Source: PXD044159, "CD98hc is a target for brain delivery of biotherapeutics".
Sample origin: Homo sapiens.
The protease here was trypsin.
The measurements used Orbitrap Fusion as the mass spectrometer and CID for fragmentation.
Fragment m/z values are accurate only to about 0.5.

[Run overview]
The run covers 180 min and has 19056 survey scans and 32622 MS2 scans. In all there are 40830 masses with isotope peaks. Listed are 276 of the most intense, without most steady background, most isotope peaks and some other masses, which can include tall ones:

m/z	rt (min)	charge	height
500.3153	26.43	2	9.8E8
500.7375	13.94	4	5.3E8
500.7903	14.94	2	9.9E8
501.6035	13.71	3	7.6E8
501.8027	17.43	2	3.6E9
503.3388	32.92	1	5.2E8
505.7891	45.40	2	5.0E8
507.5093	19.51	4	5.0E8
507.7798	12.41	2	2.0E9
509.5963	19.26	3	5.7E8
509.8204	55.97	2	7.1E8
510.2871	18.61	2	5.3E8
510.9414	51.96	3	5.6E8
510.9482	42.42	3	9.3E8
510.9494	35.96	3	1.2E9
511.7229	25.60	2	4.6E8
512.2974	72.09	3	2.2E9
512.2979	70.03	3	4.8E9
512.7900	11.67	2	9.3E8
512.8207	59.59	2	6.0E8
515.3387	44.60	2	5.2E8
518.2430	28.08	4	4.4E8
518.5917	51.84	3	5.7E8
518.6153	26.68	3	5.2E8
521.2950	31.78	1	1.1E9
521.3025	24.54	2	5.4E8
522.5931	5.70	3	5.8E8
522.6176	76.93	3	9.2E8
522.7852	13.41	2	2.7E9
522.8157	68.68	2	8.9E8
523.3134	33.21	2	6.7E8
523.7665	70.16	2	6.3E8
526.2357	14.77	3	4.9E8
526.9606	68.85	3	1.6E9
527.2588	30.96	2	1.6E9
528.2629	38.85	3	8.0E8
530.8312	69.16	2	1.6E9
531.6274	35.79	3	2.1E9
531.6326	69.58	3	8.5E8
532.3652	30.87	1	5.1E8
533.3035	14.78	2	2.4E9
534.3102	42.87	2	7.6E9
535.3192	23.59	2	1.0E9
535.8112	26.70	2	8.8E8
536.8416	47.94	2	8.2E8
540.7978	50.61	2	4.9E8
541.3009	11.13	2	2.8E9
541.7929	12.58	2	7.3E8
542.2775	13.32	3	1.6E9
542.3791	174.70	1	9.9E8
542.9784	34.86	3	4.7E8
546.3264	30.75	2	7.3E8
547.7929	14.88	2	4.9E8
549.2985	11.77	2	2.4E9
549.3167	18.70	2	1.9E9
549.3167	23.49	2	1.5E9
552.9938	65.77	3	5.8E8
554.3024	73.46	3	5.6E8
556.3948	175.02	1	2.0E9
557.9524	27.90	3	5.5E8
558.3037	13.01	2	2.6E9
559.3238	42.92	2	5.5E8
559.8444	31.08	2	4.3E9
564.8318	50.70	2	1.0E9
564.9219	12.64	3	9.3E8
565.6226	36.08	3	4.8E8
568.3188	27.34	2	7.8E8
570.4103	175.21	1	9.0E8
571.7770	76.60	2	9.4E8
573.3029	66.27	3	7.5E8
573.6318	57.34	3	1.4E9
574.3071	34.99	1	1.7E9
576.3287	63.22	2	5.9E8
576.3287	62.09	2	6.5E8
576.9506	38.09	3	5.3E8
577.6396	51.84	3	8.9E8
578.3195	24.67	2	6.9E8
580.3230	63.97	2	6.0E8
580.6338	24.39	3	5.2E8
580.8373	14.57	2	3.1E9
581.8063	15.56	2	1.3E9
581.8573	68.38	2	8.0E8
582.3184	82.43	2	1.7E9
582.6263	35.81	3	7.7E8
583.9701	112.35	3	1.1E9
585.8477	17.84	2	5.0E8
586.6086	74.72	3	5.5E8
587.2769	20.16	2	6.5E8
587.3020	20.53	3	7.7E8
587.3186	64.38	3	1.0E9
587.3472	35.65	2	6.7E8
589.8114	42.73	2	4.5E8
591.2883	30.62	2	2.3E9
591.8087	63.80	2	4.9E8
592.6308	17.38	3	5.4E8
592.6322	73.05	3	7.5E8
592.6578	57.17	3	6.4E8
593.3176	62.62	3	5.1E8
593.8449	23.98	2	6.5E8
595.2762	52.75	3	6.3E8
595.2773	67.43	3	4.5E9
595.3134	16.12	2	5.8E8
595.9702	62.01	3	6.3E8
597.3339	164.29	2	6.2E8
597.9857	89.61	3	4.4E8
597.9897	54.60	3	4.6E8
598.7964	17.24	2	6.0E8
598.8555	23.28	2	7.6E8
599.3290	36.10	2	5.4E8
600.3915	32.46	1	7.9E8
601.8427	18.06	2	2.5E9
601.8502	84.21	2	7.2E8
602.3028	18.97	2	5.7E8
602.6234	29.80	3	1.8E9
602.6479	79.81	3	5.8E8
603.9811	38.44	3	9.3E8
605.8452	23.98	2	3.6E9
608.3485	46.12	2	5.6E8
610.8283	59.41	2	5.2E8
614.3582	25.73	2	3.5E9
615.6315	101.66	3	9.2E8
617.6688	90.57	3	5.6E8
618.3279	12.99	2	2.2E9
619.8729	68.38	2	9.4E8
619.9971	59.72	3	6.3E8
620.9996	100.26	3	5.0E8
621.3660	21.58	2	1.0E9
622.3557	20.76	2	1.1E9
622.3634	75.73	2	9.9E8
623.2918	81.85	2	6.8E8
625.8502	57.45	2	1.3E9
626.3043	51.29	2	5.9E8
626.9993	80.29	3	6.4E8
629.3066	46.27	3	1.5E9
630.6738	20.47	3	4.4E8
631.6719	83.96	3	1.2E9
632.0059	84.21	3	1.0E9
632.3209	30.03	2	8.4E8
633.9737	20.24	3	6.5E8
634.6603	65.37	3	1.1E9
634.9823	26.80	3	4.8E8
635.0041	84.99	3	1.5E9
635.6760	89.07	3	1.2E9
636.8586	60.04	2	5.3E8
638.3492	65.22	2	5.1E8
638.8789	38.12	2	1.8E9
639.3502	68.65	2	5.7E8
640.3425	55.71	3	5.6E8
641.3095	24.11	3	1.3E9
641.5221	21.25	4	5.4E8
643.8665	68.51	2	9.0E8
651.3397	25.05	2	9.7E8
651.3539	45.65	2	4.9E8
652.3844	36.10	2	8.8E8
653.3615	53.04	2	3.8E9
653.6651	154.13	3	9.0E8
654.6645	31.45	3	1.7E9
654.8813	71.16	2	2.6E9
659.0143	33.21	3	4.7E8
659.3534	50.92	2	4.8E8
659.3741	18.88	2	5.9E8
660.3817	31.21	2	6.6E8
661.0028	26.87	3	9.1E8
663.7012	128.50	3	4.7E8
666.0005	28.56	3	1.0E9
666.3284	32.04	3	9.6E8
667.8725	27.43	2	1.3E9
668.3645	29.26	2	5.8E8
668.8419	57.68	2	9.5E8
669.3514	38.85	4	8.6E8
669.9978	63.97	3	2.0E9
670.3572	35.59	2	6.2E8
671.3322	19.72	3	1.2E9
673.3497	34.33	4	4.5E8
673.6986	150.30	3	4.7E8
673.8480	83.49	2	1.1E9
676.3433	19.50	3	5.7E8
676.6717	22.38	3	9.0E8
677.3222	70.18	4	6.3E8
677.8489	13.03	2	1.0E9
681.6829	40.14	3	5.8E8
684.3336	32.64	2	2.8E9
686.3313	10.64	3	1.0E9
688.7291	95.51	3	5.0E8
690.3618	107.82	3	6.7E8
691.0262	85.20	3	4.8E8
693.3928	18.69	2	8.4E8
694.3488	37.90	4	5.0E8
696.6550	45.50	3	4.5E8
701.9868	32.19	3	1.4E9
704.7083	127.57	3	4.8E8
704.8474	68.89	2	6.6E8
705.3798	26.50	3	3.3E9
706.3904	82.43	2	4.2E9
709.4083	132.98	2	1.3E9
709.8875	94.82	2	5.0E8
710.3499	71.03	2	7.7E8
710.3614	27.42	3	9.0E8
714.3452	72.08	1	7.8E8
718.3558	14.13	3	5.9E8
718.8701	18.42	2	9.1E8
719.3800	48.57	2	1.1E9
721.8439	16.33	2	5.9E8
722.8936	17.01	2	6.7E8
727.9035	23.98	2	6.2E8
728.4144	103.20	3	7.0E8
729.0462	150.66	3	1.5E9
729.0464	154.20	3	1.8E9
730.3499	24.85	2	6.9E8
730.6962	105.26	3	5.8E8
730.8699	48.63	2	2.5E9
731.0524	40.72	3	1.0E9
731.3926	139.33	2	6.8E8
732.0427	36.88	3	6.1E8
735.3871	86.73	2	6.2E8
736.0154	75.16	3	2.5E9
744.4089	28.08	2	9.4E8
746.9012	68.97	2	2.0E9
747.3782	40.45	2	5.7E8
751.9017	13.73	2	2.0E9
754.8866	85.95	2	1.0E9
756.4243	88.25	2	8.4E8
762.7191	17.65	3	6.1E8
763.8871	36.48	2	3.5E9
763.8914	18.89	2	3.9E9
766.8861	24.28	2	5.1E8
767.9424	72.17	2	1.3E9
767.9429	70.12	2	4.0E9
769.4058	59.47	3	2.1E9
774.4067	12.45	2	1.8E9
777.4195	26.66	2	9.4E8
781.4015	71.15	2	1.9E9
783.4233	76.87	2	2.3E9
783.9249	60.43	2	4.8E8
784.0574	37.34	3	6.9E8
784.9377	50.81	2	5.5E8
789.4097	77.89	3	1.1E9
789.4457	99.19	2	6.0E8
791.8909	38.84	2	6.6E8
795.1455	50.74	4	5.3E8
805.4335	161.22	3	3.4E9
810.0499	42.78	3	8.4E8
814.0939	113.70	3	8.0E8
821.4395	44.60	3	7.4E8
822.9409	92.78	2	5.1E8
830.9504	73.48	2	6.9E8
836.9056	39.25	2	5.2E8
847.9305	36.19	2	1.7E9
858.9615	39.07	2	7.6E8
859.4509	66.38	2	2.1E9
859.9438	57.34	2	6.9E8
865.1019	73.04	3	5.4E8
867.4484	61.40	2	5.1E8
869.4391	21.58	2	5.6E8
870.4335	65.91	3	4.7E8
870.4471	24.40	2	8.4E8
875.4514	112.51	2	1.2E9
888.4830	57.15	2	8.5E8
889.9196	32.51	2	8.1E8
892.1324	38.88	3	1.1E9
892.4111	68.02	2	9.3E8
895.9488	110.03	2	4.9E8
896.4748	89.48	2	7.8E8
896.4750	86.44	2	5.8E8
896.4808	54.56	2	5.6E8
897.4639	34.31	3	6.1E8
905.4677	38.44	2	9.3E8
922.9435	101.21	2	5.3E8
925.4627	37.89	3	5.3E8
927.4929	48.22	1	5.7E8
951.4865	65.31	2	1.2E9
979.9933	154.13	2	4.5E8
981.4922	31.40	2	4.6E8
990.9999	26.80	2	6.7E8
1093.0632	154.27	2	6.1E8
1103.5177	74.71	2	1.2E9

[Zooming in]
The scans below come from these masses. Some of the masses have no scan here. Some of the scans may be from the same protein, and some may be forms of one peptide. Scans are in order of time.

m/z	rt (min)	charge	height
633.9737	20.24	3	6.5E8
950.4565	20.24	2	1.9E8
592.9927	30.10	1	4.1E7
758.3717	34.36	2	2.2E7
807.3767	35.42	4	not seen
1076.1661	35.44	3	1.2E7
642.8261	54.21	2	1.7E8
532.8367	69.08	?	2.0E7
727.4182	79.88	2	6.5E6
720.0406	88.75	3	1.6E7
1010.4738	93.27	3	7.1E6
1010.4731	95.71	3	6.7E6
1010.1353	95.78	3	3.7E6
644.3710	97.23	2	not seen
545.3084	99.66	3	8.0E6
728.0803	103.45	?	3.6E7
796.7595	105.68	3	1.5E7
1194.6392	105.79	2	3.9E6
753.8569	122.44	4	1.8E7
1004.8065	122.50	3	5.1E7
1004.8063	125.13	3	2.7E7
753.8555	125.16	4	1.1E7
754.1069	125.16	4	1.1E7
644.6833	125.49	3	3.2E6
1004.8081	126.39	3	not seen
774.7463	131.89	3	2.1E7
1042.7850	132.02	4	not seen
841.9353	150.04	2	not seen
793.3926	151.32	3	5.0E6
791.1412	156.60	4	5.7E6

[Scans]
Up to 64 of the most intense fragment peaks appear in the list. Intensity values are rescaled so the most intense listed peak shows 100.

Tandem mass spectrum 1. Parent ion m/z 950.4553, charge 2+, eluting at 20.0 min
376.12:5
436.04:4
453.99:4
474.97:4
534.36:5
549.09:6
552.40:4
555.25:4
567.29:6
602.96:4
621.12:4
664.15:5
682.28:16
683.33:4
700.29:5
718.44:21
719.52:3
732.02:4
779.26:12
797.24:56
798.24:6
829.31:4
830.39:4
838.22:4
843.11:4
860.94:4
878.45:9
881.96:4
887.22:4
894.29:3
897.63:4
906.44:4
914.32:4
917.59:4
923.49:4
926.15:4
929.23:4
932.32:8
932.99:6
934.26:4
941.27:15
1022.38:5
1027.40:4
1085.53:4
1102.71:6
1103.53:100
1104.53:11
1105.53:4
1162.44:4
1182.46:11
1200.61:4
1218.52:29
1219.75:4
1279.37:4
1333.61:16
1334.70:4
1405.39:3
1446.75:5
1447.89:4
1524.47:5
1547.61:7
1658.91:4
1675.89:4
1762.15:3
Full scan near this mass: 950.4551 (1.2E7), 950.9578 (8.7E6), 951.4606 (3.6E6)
Interpreted peaks: y1 (376.12), y3 (534.36), y5 (718.44), y6 (878.45), y8 (1103.53), y8^2 (552.40), y9 (1218.52), y10 (1333.61), y11 (1446.75), y13 (1675.89), y14^2 (881.96), b5 (567.29), b6 (682.28), b7 (797.24), b8 (894.29), b9 (1022.38), b10 (1182.46), b11 (1279.37), b14 (1524.47), y5-H2O (700.29), y8-H2O (1085.53), y9-H2O (1200.61), b7-H2O (779.26), p-H2O^2 (941.27), b6 13C (683.33), y5 13C (719.52), b7 13C (798.24), y8 13C (1104.53), y10 13C (1334.70), y11 13C (1447.89)
Sequence: HSQTIDDPQC[Carbamidomethyl]PSGTK[TMT6plex]
P(correct): 99%

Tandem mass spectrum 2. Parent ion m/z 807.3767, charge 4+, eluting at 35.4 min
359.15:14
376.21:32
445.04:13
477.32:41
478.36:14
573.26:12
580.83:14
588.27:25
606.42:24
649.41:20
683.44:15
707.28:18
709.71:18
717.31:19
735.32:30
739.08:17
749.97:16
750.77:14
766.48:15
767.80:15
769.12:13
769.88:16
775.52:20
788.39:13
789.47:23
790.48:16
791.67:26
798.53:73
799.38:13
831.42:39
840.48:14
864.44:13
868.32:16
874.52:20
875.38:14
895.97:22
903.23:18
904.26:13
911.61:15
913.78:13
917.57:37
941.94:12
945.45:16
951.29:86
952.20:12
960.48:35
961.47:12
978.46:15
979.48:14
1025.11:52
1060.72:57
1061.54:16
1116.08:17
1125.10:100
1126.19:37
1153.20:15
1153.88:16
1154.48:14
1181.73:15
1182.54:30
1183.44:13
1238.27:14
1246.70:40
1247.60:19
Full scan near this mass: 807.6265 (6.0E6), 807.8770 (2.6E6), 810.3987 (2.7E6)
Interpreted peaks: y1 (376.21), y2 (477.32), y3 (606.42), y4 (735.32), y5 (864.44), y7 (978.46), b1 (359.15), b11^2 (831.42), b13^2 (960.48), b14^2 (1025.11), b15^2 (1060.72), b16^2 (1125.10), b17^2 (1153.88), b19^2 (1246.70), y3-H2O (588.27), y4-H2O (717.31), b16-H2O^2 (1116.08), b12^2 or y15-H2O^2 (895.97), y2 13C (478.36)
Sequence: [TMT6plex]-EEEGK[TMT6plex]EEEGGEEEEAEGGEEETK[TMT6plex]
P(correct): 99%

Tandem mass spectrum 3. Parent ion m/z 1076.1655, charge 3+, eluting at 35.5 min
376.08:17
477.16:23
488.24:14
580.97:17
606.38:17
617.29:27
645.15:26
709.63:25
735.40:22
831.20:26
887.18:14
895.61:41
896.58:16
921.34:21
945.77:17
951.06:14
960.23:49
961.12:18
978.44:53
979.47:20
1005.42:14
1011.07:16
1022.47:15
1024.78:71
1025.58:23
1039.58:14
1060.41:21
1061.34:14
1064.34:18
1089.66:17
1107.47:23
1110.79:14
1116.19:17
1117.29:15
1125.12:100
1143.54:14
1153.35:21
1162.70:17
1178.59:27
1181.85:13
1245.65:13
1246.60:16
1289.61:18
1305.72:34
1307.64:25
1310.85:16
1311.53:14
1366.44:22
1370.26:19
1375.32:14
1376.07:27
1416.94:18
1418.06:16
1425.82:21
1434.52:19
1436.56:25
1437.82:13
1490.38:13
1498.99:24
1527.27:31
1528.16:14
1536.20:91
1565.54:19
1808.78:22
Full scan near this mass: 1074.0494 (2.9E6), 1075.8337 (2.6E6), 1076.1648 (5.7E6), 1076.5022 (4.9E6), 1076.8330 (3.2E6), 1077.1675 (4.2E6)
Same neutral mass as scan 2, at another charge and at about the same time. Recurring here: scan 2's b14^2, b15^2, b16^2, b19^2, y2, y3, y4 and y7.
Interpreted peaks: y2 (477.16), y3 (606.38), y4 (735.40), y6 (921.34), y7 (978.44), y8 (1107.47), y9 (1178.59), y10 (1307.64), y11 (1436.56), y12 (1565.54), y15 (1808.78), y20^2 (1305.72), y21^2 (1370.26), y22^2 (1434.52), b2 (488.24), b3 (617.29), b6^2 (580.97), b7 (1289.61), b12^2 (895.61), b13^2 (960.23), b14^2 (1024.78), b15^2 (1060.41), b16^2 (1125.12), b17^2 (1153.35), b18^2 (1181.85), b19^2 (1246.60), b20^2 (1311.53), b21^2 (1376.07), b6-NH3 (1143.54), b16-H2O^2 (1116.19), y7 13C (979.47)
Sequence: [TMT6plex]-EEEGK[TMT6plex]EEEGGEEEEAEGGEEETK[TMT6plex]
P(correct): 99%

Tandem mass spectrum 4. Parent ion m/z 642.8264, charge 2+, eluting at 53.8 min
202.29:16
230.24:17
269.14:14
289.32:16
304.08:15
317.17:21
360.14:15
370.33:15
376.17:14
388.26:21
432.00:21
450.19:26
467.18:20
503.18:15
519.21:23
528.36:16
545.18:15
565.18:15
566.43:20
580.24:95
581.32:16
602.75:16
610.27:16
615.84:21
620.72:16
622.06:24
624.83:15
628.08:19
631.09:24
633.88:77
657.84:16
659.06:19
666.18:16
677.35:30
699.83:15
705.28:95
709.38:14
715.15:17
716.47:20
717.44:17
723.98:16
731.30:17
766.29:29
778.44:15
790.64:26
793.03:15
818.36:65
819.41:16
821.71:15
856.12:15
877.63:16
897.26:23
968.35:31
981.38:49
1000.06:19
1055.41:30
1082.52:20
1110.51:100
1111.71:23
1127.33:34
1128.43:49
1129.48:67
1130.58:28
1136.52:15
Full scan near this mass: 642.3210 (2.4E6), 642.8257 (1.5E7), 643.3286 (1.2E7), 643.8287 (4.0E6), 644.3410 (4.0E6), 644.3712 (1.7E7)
Interpreted peaks: y2 (304.08), y3 (467.18), y4 (580.24), y5 (709.38), y6 (766.29), y7 (897.26), y8 (968.35), b1 (317.17), b2 (388.26), b3 (519.21), b5 (705.28), b6 (818.36), b7 (981.38), b8 (1110.51), a2 (360.14), a8 (1082.52), p-H2O^2 (633.88), y4 13C (581.32), b6 13C (819.41), b8 13C (1111.71)
Sequence: [TMT6plex]-SAMGELYER
P(correct): 99%

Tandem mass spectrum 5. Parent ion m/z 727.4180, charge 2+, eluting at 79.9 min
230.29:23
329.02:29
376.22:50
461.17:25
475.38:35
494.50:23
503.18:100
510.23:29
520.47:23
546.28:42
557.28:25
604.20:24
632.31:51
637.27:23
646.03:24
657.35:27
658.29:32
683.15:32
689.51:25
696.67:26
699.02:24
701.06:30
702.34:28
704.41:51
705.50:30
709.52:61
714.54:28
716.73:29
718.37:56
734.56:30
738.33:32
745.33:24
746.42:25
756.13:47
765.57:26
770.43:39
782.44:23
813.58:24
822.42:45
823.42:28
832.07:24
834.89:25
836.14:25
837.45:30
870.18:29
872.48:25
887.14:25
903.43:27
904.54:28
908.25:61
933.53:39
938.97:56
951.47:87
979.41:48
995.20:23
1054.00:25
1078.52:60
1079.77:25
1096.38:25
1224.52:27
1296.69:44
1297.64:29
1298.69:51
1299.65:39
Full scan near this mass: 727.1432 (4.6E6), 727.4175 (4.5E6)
Interpreted peaks: y1 (376.22), y2 (475.38), y3 (546.28), y4 (709.52), y5 (822.42), y6 (951.47), b3 (503.18), b4 (632.31), b5 (745.33), b6 (908.25), b7 (979.41), b8 (1078.52), a4 (604.20), p-H2O^2 (718.37), y5 13C (823.42)
Sequence: [TMT6plex]-GTDELYAVK[TMT6plex]
P(correct): 99%

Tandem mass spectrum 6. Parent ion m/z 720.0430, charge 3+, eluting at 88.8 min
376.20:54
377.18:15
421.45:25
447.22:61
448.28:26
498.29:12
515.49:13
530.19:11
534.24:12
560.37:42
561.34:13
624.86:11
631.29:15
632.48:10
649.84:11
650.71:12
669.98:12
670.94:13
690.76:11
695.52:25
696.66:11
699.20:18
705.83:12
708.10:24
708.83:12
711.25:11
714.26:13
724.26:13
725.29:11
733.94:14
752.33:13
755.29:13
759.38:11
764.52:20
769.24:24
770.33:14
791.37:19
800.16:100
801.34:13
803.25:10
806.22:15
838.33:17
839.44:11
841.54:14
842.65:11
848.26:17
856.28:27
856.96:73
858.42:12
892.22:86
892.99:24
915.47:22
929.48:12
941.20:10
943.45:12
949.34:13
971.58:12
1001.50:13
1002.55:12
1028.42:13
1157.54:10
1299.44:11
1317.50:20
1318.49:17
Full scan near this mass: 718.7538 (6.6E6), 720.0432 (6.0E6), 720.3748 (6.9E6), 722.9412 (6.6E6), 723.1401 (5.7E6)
Interpreted peaks: y1 (376.20), y2 (447.22), y3 (560.37), y4 (631.29), y6 (841.54), y6^2 (421.45), y12^2 (695.52), y16^2 (915.47), b8 (769.24), b9 (856.28), b11^2 (530.19), b14 (1317.50), b16^2 (764.52), b17^2 (800.16), b19^2 (892.22), b9-H2O (838.33), b14-H2O (1299.44), b16-H2O^2 (755.29), p-H2O^3 (714.26), y1 13C (377.18), y3 13C (561.34), b8 13C (770.33), b9-H2O 13C (839.44), b14 13C (1318.49)
Sequence: NGASPNEVSSDGTTPLAIAK[TMT6plex]
P(correct): 99%

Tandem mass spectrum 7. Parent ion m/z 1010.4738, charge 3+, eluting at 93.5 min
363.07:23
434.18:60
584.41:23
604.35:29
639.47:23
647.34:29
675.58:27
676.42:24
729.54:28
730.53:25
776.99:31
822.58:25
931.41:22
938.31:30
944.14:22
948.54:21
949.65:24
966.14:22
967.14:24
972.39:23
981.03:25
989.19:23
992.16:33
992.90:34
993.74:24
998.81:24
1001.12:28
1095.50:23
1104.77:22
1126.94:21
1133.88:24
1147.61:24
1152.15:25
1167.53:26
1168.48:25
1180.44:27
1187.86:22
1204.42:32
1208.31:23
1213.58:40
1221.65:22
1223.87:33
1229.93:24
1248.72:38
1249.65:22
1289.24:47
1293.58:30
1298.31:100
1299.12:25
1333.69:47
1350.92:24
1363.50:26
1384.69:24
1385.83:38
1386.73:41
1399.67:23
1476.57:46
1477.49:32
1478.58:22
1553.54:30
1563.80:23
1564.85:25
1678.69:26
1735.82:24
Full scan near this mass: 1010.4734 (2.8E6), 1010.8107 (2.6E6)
Interpreted peaks: y3 (363.07), y4 (434.18), y6 (604.35), y12 (1293.58), y12^2 (647.34), y15^2 (776.99), b11 (1147.61), b13 (1363.50), b14 (1476.57), b15 (1563.80), b16 (1678.69), b17 (1735.82), b24^2 (1248.72), b25^2 (1298.31), b26^2 (1333.69), b19-H2O^2 (972.39), b20-H2O^2 (1001.12), b25-H2O^2 (1289.24), b14 13C (1477.49), b15 13C (1564.85)
Sequence: [TMT6plex]-GAGAASSTDSLDTLSN[Deamidated]GPEGC[Carbamidomethyl]M[Oxidation]VAVATSR isolated at M+1
P(correct): 45%

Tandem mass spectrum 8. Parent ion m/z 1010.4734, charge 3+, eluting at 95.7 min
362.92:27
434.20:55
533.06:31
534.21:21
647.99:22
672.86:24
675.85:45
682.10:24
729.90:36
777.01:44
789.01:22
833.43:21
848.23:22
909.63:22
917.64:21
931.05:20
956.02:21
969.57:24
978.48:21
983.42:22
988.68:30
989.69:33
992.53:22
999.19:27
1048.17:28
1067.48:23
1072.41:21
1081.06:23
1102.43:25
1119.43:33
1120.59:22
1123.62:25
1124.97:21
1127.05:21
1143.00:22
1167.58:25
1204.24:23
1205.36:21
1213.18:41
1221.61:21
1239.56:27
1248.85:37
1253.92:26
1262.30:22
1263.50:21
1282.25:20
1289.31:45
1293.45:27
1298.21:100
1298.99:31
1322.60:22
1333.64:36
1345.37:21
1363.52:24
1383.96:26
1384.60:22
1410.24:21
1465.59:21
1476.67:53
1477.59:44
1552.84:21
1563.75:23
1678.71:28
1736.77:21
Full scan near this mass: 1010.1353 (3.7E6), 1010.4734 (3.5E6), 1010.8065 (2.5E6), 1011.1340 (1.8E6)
Interpreted peaks: y3 (362.92), y4 (434.20), y5 (533.06), y10 (1067.48), y12 (1293.45), y13^2 (675.85), y14 (1465.59), y15^2 (777.01), y16^2 (833.43), b13 (1363.52), b14 (1476.67), b15 (1563.75), b16 (1678.71), b23^2 (1213.18), b24^2 (1248.85), b25^2 (1298.21), b26^2 (1333.64), b27^2 (1383.96), b14-H2O^2 (729.90), b21-H2O^2 (1081.06), b24-H2O^2 (1239.56), b25-H2O^2 (1289.31), b14 13C (1477.59)
Sequence: [TMT6plex]-GAGAASSTDSLDTLSN[Deamidated]GPEGC[Carbamidomethyl]M[Oxidation]VAVATSR isolated at M+1
P(correct): 60%

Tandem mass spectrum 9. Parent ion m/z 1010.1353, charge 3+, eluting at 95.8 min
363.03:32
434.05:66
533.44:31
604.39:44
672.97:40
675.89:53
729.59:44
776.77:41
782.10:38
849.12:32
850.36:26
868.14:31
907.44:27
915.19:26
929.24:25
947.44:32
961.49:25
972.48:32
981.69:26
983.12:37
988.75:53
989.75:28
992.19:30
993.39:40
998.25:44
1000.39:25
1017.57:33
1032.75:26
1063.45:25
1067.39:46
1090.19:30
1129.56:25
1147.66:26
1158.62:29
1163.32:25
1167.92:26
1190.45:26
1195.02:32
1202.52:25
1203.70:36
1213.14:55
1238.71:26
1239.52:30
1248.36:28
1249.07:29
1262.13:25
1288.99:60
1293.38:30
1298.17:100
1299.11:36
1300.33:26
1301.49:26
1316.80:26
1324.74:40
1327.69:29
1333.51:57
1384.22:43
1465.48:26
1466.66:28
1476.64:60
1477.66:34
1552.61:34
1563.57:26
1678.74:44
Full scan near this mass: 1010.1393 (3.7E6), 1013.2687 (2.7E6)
Interpreted peaks: y3 (363.03), y4 (434.05), y6 (604.39), y8 (850.36), y10 (1067.39), y12 (1293.38), y13^2 (675.89), y14 (1465.48), y15 (1552.61), y15^2 (776.77), y19^2 (998.25), b9 (947.44), b11 (1147.66), b14 (1476.64), b15 (1563.57), b16 (1678.74), b19^2 (981.69), b21^2 (1090.19), b22^2 (1163.32), b23^2 (1213.14), b24^2 (1248.36), b25^2 (1298.17), b26^2 (1333.51), b27^2 (1384.22), b11-H2O (1129.56), b19-H2O^2 (972.48), b24-H2O^2 (1239.52), b25-H2O^2 (1288.99), b26-H2O^2 (1324.74), y14 13C (1466.66), b14 13C (1477.66)
Sequence: [TMT6plex]-GAGAASSTDSLDTLSN[Deamidated]GPEGC[Carbamidomethyl]M[Oxidation]VAVATSR
P(correct): 95%

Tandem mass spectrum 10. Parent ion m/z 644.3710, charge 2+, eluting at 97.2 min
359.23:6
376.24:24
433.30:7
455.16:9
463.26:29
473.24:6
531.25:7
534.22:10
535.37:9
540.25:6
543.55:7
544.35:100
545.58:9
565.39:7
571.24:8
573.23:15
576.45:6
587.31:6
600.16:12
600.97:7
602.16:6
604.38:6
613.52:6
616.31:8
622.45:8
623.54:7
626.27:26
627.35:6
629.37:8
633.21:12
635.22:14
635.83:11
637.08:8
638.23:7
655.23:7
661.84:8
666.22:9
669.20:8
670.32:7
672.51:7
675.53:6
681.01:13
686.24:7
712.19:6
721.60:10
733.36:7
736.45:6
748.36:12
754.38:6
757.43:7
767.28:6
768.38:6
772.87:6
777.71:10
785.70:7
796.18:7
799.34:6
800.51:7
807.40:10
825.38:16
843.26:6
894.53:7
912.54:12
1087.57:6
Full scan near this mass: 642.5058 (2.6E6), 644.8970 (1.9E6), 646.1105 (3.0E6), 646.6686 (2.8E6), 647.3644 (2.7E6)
Interpreted peaks: y1 (376.24), y2 (463.26), y3 (576.45), y5 (748.36), y8 (1087.57), y8^2 (544.35), b5 (540.25), b6 (655.23), b8 (825.38), b9 (912.54), y1-NH3 (359.23), y4-NH3 (616.31), b8-H2O (807.40), p-H2O^2 (635.22)
Sequence: SLPEIDGLSK[TMT6plex]
P(correct): 99%

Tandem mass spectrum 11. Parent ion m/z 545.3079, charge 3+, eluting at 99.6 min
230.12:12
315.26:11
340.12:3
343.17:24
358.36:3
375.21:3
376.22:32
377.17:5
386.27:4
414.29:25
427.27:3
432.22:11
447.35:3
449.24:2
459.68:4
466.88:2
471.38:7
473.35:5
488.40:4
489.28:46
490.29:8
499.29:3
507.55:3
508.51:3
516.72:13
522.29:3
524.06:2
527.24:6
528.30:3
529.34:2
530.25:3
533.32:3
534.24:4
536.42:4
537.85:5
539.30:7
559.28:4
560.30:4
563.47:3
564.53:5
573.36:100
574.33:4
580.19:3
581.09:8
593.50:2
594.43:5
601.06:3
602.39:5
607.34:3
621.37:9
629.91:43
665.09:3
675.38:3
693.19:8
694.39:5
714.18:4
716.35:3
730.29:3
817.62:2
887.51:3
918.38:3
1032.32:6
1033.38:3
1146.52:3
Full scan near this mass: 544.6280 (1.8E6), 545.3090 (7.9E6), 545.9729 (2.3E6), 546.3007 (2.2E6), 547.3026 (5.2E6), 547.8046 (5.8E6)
Interpreted peaks: y1 (376.22), y2 (447.35), y8^2 (516.72), y9^2 (581.09), b2 (473.35), b3 (602.39), b4 (716.35), b10^2 (629.91), y1 13C (377.17)
Sequence: [TMT6plex]-DQENLVASTAK[TMT6plex]
P(correct): 45%

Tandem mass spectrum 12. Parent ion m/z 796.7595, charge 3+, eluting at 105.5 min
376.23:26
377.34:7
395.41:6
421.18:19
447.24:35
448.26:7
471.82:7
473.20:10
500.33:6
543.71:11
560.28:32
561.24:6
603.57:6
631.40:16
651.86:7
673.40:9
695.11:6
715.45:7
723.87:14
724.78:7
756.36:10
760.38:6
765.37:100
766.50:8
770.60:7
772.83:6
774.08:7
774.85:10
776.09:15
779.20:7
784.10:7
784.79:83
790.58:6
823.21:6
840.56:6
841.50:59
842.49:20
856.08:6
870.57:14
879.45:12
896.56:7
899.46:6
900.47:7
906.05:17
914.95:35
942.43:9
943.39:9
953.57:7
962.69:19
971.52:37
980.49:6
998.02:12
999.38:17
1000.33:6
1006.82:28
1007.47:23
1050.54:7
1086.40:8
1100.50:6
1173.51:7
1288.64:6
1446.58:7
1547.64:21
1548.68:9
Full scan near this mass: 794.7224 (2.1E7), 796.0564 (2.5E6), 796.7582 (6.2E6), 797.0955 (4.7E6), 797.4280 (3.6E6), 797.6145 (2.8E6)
Against scan 6, the neutral mass is about 230.15 Da heavier. Recurring here: that scan's y1, y2, y4, y6 and y6^2. Moved by the same mass, divided by the ion's charge: that scan's b8 to 999.38, b9 to 1086.40, b14 to 1547.64, b16^2 to 879.45, b19^2 to 1006.82.
Interpreted peaks: y1 (376.23), y2 (447.24), y4 (631.40), y6 (841.50), y6^2 (421.18), y7 (942.43), y7^2 (471.82), y9 (1100.50), y11^2 (651.86), b3 (473.20), b7 (900.47), b8 (999.38), b9 (1086.40), b9^2 (543.71), b10 (1173.51), b11 (1288.64), b12^2 (673.40), b13 (1446.58), b13^2 (723.87), b14 (1547.64), b14^2 (774.85), b16^2 (879.45), b18^2 (971.52), b19^2 (1006.82), b14-H2O^2 (765.37), b16-H2O^2 (870.57), b18-H2O^2 (962.69), b19-H2O^2 (998.02), b4 or y3 (560.28), b17-H2O^2 or y16-H2O^2 (906.05), y16^2 or b17^2 (914.95), y1 13C (377.34), y2 13C (448.26), y6 13C (842.49), b8 13C (1000.33), b14 13C (1548.68)
Sequence: [TMT6plex]-N[Deamidated]GASPNEVSSDGTTPLAIAK[TMT6plex]
P(correct): 90%

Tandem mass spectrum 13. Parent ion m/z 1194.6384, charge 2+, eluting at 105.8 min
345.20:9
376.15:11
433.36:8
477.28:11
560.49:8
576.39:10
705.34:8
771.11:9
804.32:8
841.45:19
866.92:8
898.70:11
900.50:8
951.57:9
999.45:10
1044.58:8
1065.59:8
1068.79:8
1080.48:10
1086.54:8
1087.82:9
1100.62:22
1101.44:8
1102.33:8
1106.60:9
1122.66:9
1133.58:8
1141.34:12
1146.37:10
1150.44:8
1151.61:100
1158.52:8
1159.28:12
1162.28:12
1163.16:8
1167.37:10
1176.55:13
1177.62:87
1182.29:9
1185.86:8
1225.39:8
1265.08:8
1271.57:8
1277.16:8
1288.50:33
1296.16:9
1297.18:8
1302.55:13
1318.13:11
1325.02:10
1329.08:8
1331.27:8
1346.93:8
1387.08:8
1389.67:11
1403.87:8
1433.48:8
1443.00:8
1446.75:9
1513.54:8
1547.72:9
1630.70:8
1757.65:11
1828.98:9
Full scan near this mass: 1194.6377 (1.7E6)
Same neutral mass as scan 12, in a different charge state and at about the same time. The peaks in common include scan 12's b7, b8, b9, b11, b14, y1, y6 and y9.
Interpreted peaks: y1 (376.15), y6 (841.45), y9 (1100.62), y11 (1302.55), y12 (1389.67), y15^2 (866.92), y16 (1828.98), b1 (345.20), b7 (900.50), b8 (999.45), b9 (1086.54), b11 (1288.50), b14 (1547.72), b16 (1757.65), b11-NH3 (1271.57), p-H2O^2 (1185.86), y9 13C (1101.44)
Sequence: [TMT6plex]-N[Deamidated]GASPNEVSSDGTTPLAIAK[TMT6plex]
P(correct): 80%
Other candidates: [TMT6plex]-NGASPN[Deamidated]EVSSDGTTPLAIAK[TMT6plex] - 15%

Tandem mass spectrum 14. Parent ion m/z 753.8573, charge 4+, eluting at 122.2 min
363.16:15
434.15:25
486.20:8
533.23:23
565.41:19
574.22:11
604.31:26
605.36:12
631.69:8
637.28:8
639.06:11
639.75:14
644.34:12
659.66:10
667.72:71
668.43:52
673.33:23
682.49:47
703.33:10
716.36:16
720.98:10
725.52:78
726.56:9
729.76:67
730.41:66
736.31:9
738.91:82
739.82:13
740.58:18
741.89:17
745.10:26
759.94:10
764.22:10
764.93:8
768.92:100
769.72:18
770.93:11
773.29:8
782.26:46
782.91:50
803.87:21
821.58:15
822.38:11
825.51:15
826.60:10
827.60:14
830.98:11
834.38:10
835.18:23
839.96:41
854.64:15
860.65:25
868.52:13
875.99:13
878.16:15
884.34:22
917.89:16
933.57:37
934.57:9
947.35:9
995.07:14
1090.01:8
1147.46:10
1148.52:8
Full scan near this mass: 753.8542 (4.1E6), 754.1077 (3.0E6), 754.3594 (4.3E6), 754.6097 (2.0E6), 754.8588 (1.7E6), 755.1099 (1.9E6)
Against scan 9, the neutral mass is about 15.98 Da lighter. The peaks in common include scan 9's b9, b11, b21^2, y3, y4 and y6. Moved by the same mass, divided by the ion's charge: scan 9's y8 to 834.38, y13^2 to 667.72, y15^2 to 768.92.
Interpreted peaks: y3 (363.16), y4 (434.15), y5 (533.23), y6 (604.31), y7 (703.33), y8 (834.38), y13^2 (667.72), y14^2 (725.52), y15^2 (768.92), y16^2 (825.51), y17^2 (875.99), y18^2 (933.57), b4 (486.20), b6 (644.34), b9 (947.35), b11 (1147.46), b13^2 (682.49), b14^2 (738.91), b15^2 (782.26), b16^2 (839.96), b17^2 (868.52), b21^2 (1090.01), b14-H2O^2 (729.76), b15-H2O^2 (773.29), y6 13C (605.36), b11 13C (1148.52)
Sequence: [TMT6plex]-GAGAASSTDSLDTLSN[Deamidated]GPEGC[Carbamidomethyl]MVAVATSR
P(correct): 95%

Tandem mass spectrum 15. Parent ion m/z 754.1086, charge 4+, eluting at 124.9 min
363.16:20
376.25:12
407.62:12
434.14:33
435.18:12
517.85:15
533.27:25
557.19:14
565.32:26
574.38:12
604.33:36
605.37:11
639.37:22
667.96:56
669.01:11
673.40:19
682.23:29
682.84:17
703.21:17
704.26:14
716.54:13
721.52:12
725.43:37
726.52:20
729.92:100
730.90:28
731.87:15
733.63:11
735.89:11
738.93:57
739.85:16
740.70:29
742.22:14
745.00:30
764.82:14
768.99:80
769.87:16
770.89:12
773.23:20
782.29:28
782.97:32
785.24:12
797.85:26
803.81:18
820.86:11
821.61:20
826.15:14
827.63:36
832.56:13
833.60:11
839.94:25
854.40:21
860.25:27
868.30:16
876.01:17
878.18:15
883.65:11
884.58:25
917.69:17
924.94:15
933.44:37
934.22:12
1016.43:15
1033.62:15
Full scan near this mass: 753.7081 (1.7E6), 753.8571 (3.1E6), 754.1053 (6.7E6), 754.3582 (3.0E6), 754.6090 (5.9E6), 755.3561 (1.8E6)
Interpreted peaks: y3 (363.16), y4 (434.14), y5 (533.27), y6 (604.33), y7 (703.21), y13^2 (667.96), y14^2 (725.43), y15^2 (768.99), y17^2 (876.01), y18^2 (933.44), y20^2 (1033.62), b5 (557.19), b14^2 (738.93), b15^2 (782.29), b16^2 (839.94), b17^2 (868.30), b10-H2O (1016.43), b14-H2O^2 (729.92), y4 13C (435.18), y6 13C (605.37)
Sequence: [TMT6plex]-GAGAASSTDSLDTLSN[Deamidated]GPEGC[Carbamidomethyl]MVAVATSR isolated at M+1
P(correct): 90%

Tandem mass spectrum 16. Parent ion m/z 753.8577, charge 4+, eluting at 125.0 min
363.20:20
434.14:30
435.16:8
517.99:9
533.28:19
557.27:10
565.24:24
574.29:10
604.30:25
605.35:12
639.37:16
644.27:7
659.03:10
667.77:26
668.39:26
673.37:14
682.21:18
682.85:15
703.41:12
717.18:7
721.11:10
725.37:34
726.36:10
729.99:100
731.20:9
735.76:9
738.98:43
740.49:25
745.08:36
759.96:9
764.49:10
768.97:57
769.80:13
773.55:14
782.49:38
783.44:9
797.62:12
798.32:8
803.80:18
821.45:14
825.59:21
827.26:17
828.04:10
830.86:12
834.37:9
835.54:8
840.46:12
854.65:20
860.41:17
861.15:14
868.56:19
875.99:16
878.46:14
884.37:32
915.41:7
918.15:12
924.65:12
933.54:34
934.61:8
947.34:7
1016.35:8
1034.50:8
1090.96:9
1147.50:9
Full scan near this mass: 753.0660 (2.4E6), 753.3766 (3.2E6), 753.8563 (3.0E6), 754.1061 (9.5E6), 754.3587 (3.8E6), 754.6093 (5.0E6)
The same precursor as scan 14, but 3 min later. Shared peaks include that scan's y6, y7, y8, y14^2, y15^2, y16^2, y17^2 and y18^2.
Interpreted peaks: y3 (363.20), y4 (434.14), y5 (533.28), y6 (604.30), y7 (703.41), y8 (834.37), y14^2 (725.37), y15^2 (768.97), y16^2 (825.59), y17^2 (875.99), y18^2 (933.54), y21^2 (1090.96), b5 (557.27), b6 (644.27), b9 (947.34), b10 (1034.50), b11 (1147.50), b14^2 (738.98), b15^2 (782.49), b17^2 (868.56), b14-H2O^2 (729.99), b15-H2O^2 (773.55), y4 13C (435.16), y6 13C (605.35)
Sequence: [TMT6plex]-GAGAASSTDSLDTLSN[Deamidated]GPEGC[Carbamidomethyl]MVAVATSR
P(correct): 95%

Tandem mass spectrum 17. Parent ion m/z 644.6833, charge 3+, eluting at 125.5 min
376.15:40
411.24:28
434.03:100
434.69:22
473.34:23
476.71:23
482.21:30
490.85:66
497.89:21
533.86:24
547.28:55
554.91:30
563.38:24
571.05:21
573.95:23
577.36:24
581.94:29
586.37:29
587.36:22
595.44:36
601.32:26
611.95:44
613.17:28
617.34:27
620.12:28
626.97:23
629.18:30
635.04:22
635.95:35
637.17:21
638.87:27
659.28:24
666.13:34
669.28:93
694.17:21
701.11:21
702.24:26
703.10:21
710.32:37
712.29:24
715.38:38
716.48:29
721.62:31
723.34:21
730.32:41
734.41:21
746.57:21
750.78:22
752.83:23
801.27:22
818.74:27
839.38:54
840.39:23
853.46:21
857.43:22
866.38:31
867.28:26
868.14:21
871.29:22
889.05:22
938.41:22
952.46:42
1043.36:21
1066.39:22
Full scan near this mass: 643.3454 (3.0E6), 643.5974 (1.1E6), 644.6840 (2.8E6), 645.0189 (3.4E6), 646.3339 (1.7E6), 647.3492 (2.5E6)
Interpreted peaks: y3 (411.24), y4 (482.21), y5 (595.44), y6 (710.32), y7 (839.38), y8 (952.46), y8^2 (476.71), y11^2 (666.13), b3 (601.32), b4 (730.32), b6^2 (490.85), b7^2 (547.28), b8^2 (611.95), b9^2 (669.28), b4-H2O (712.29), p-H2O^3 (638.87), y7 13C (840.39)
Sequence: [TMT6plex]-LEQ[Deamidated]EHLLEDIAHVR
P(correct): 80%

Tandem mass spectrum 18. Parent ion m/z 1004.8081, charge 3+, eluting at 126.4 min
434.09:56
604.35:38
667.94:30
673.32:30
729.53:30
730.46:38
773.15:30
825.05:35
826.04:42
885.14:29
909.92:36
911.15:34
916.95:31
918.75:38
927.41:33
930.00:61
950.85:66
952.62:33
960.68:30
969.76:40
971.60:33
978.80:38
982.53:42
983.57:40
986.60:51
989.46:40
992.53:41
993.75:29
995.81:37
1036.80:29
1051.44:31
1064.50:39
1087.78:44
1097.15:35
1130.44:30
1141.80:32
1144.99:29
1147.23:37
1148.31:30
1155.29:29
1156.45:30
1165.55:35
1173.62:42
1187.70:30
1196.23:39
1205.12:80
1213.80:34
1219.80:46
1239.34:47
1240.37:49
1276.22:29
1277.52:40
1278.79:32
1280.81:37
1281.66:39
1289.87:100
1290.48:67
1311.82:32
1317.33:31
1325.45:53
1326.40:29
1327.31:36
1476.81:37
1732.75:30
Interpreted peaks: y4 (434.09), y6 (604.35), y10 (1051.44), y12 (1277.52), y13^2 (667.94), y22^2 (1141.80), b14 (1476.81), b18^2 (916.95), b22^2 (1155.29), b23^2 (1205.12), b24^2 (1240.37), b25^2 (1289.87), b26^2 (1325.45), b15-H2O^2 (773.15), b23-H2O^2 (1196.23)
Sequence: [TMT6plex]-GAGAASSTDSLDTLSN[Deamidated]GPEGC[Carbamidomethyl]MVAVATSR
P(correct): 50%

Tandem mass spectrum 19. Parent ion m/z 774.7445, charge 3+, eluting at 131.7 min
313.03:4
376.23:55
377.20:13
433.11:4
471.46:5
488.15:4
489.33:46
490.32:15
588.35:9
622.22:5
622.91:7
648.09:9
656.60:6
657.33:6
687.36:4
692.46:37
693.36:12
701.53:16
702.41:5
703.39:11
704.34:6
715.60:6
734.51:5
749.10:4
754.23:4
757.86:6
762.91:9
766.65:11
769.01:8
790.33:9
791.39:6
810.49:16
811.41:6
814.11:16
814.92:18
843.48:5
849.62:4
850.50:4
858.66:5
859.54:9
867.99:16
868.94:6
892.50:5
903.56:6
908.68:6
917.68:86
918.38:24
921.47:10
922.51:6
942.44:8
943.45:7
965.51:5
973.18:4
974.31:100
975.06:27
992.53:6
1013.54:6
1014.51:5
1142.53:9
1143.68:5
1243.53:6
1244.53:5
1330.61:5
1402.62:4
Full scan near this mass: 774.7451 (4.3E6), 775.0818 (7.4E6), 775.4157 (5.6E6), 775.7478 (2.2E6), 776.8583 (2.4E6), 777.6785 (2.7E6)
Interpreted peaks: y1 (376.23), y2 (489.33), y3 (588.35), y4 (703.39), y5 (790.33), y6 (921.47), y7 (992.53), b6 (843.48), b7 (942.44), b8 (1013.54), b9 (1142.53), b10 (1243.53), b10^2 (622.22), b11 (1330.61), b12^2 (701.53), b13^2 (766.65), b14^2 (810.49), b15^2 (867.99), b16^2 (917.68), b17^2 (974.31), y6-H2O (903.56), b12-H2O^2 (692.46), b13-H2O^2 (757.86), a5 (687.36), p-H2O^3 (769.01), y1 13C (377.20), y2 13C (490.32), y4 13C (704.34), y6 13C (922.51), b9 13C (1143.68), b10 13C (1244.53)
Sequence: [TMT6plex]-ALGEDQVAETSAMSDVLK[TMT6plex]
P(correct): 99%

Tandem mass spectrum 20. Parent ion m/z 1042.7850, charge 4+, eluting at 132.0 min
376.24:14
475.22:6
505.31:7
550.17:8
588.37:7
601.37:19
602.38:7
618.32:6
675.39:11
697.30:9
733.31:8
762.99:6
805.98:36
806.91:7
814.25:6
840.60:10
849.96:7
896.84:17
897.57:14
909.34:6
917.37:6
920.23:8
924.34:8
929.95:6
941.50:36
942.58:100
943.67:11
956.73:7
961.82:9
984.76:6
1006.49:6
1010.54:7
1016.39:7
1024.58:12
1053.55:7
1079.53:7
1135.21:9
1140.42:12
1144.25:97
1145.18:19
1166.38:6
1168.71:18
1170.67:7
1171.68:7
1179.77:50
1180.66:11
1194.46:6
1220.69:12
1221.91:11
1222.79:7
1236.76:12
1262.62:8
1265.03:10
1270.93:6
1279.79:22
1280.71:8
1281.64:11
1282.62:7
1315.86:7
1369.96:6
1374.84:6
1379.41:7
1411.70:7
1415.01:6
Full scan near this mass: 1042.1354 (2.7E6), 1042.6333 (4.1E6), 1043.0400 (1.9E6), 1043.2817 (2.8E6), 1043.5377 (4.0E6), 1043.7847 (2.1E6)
Interpreted peaks: y1 (376.24), y2 (505.31), y3 (618.32), y4 (733.31), y6 (1006.49), y15^2 (1144.25), y16^2 (1179.77), y18^2 (1279.79), y20^2 (1379.41), y20^3 (920.23), y21^2 (1415.01), b5 (601.37), b8 (924.34), b9 (1053.55), b13 (1411.70), b15^2 (805.98), b18^2 (941.50), b20^2 (1168.71), b22^2 (1281.64), b16-H2O^2 (840.60), b5 13C (602.38)
Sequence: [TMT6plex]-AAASAPPEEAESAQASLAPK[TMT6plex]PQEDELDSWDLEK[TMT6plex]
P(correct): 90%

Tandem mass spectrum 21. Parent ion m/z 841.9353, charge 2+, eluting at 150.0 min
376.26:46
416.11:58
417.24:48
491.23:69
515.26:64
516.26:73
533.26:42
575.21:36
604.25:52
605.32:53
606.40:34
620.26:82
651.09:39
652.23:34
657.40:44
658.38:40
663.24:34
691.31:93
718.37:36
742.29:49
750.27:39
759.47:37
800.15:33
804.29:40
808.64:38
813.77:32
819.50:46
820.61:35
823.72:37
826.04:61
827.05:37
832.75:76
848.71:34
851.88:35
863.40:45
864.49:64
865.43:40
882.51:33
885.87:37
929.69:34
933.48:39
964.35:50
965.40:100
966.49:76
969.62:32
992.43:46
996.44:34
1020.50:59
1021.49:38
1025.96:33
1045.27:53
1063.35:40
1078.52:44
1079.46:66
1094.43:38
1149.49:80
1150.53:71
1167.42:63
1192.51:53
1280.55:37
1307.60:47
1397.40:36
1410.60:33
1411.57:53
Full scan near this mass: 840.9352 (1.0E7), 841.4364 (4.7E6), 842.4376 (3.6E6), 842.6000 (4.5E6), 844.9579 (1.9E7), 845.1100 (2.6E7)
Interpreted peaks: y1 (376.26), y2 (491.23), y3 (620.26), y4 (691.31), y5 (804.29), y6 (933.48), y7 (1020.50), y8 (1167.42), y9 (1280.55), b4 (516.26), b5 (663.24), b6 (750.27), b8 (992.43), b10 (1192.51), b11 (1307.60), p-H2O^2 (832.75), y7 13C (1021.49)
Sequence: C[Carbamidomethyl]LELFSELAEDK[TMT6plex]
P(correct): 90%

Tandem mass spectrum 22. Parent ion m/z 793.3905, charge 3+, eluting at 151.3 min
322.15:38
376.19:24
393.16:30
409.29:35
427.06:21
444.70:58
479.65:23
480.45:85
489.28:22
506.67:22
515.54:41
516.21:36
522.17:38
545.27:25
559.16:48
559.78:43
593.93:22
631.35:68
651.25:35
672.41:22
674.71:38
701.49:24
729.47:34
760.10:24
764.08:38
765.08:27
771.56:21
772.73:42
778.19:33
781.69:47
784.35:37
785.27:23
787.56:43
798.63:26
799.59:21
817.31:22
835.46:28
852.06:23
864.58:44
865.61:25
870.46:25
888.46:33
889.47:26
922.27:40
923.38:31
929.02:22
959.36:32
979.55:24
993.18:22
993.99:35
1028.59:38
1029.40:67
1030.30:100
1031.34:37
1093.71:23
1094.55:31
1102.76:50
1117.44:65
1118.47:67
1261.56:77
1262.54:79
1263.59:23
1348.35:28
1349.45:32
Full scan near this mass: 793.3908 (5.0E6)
Interpreted peaks: y2 (322.15), y3 (393.16), y4 (522.17), y5 (651.25), y6 (764.08), y7 (835.46), y8 (922.27), y11 (1261.56), y12 (1348.35), y12^2 (674.71), y15^2 (781.69), b6 (760.10), b7 (817.31), b8 (888.46), b9 (959.36), b10 (1030.30), b11 (1117.44), b11^2 (559.16), b13^2 (672.41), b17^2 (864.58), b18^2 (929.02), b20^2 (1029.40), b21^2 (1102.76), y3-NH3 (376.19), y13-H2O^2 (701.49), b8-H2O (870.46), b21-H2O^2 (1093.71), y11^2 or b5 (631.35), p-H2O^3 (787.56), b10 13C (1031.34)
Sequence: [TMT6plex]-SEGAGEGAAASPELSALEEAFR
P(correct): 99%

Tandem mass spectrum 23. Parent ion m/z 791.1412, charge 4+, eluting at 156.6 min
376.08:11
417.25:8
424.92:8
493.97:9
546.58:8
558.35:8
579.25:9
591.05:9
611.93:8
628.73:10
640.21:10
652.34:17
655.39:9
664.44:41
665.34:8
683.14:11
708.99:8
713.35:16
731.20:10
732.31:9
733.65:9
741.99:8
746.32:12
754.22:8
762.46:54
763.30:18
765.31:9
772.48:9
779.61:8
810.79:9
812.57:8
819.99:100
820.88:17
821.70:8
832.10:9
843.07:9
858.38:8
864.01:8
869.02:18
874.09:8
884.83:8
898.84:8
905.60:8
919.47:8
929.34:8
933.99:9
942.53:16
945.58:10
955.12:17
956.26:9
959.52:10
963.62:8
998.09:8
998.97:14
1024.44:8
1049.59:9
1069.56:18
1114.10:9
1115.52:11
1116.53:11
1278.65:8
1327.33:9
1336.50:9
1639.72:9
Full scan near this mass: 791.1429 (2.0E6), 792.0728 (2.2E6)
Interpreted peaks: y3 (417.25), y6 (731.20), y12^2 (664.44), y14^2 (762.46), y17^2 (942.53), y18^2 (1024.44), b9 (1278.65), b12^2 (819.99), a5 (772.48), y6-H2O or b10^2 (713.35), b8 or y10-H2O (1115.52)
Sequence: [TMT6plex]-LLSQEEGEYFNVPVPPEGSEANEELR
P(correct): 90%

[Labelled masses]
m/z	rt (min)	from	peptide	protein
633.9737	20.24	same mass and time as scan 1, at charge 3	HSQTIDDPQC[Carbamidomethyl]PSGTK[TMT6plex]	COL4A1
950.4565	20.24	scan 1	HSQTIDDPQC[Carbamidomethyl]PSGTK[TMT6plex]	COL4A1
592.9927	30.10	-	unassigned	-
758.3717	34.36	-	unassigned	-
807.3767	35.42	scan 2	[TMT6plex]-EEEGK[TMT6plex]EEEGGEEEEAEGGEEETK[TMT6plex]	NEFH
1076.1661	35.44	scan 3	[TMT6plex]-EEEGK[TMT6plex]EEEGGEEEEAEGGEEETK[TMT6plex]	NEFH
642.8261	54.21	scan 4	[TMT6plex]-SAMGELYER	NEFH
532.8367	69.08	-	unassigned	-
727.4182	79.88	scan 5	[TMT6plex]-GTDELYAVK[TMT6plex]	PRKCB
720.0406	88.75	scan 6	NGASPNEVSSDGTTPLAIAK[TMT6plex]	ANK1
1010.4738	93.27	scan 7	[TMT6plex]-GAGAASSTDSLDTLSN[Deamidated]GPEGC[Carbamidomethyl]M[Oxidation]VAVATSR isolated at M+1 (only a guess)	NEFH, if the peptide is right
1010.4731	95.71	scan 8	[TMT6plex]-GAGAASSTDSLDTLSN[Deamidated]GPEGC[Carbamidomethyl]M[Oxidation]VAVATSR isolated at M+1 (uncertain)	NEFH, if the peptide is right
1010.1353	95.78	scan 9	[TMT6plex]-GAGAASSTDSLDTLSN[Deamidated]GPEGC[Carbamidomethyl]M[Oxidation]VAVATSR	NEFH
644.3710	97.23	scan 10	SLPEIDGLSK[TMT6plex]	CADPS (or a close relative)
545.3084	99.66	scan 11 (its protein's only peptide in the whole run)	[TMT6plex]-DQENLVASTAK[TMT6plex] (only a guess)	ZBTB11, if the peptide is right (rests on one peptide)
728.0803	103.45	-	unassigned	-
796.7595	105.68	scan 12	[TMT6plex]-N[Deamidated]GASPNEVSSDGTTPLAIAK[TMT6plex]	ANK1
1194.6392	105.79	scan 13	[TMT6plex]-N[Deamidated]GASPNEVSSDGTTPLAIAK[TMT6plex] (site uncertain)	ANK1
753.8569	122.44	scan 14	[TMT6plex]-GAGAASSTDSLDTLSN[Deamidated]GPEGC[Carbamidomethyl]MVAVATSR	NEFH
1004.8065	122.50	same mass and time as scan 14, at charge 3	[TMT6plex]-GAGAASSTDSLDTLSN[Deamidated]GPEGC[Carbamidomethyl]MVAVATSR	NEFH
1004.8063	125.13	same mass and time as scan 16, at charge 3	[TMT6plex]-GAGAASSTDSLDTLSN[Deamidated]GPEGC[Carbamidomethyl]MVAVATSR	NEFH
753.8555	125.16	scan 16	[TMT6plex]-GAGAASSTDSLDTLSN[Deamidated]GPEGC[Carbamidomethyl]MVAVATSR	NEFH
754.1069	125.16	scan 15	[TMT6plex]-GAGAASSTDSLDTLSN[Deamidated]GPEGC[Carbamidomethyl]MVAVATSR isolated at M+1	NEFH
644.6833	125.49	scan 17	[TMT6plex]-LEQ[Deamidated]EHLLEDIAHVR (uncertain)	NEFH, if the peptide is right
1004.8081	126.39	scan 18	[TMT6plex]-GAGAASSTDSLDTLSN[Deamidated]GPEGC[Carbamidomethyl]MVAVATSR (only a guess)	NEFH, if the peptide is right
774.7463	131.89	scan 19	[TMT6plex]-ALGEDQVAETSAMSDVLK[TMT6plex]	C2CD2
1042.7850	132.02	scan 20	[TMT6plex]-AAASAPPEEAESAQASLAPK[TMT6plex]PQEDELDSWDLEK[TMT6plex]	C2CD2
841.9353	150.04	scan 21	C[Carbamidomethyl]LELFSELAEDK[TMT6plex]	HSP90AB1
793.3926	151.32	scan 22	[TMT6plex]-SEGAGEGAAASPELSALEEAFR	TPPP
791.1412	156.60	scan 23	[TMT6plex]-LLSQEEGEYFNVPVPPEGSEANEELR	PRKCB

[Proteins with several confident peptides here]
- Scans 2, 3, 4, 9, 14, 15 and 16: 3 peptides of Neurofilament heavy polypeptide (NEFH, P12036). These scans cover residues 67-95, 140-148 and 480-502 of its 1020 residues. Scans 7, 8, 17 and 18 may belong here too.
- Scans 5 and 23: 2 peptides of Protein kinase C beta type (PRKCB, P05771). These scans cover residues 277-302 and 363-371 of its 671 residues.
- Scans 19 and 20: 2 peptides of C2 domain-containing protein 2 (C2CD2, Q9Y426). These scans cover residues 196-213 and 554-586 of its 696 residues.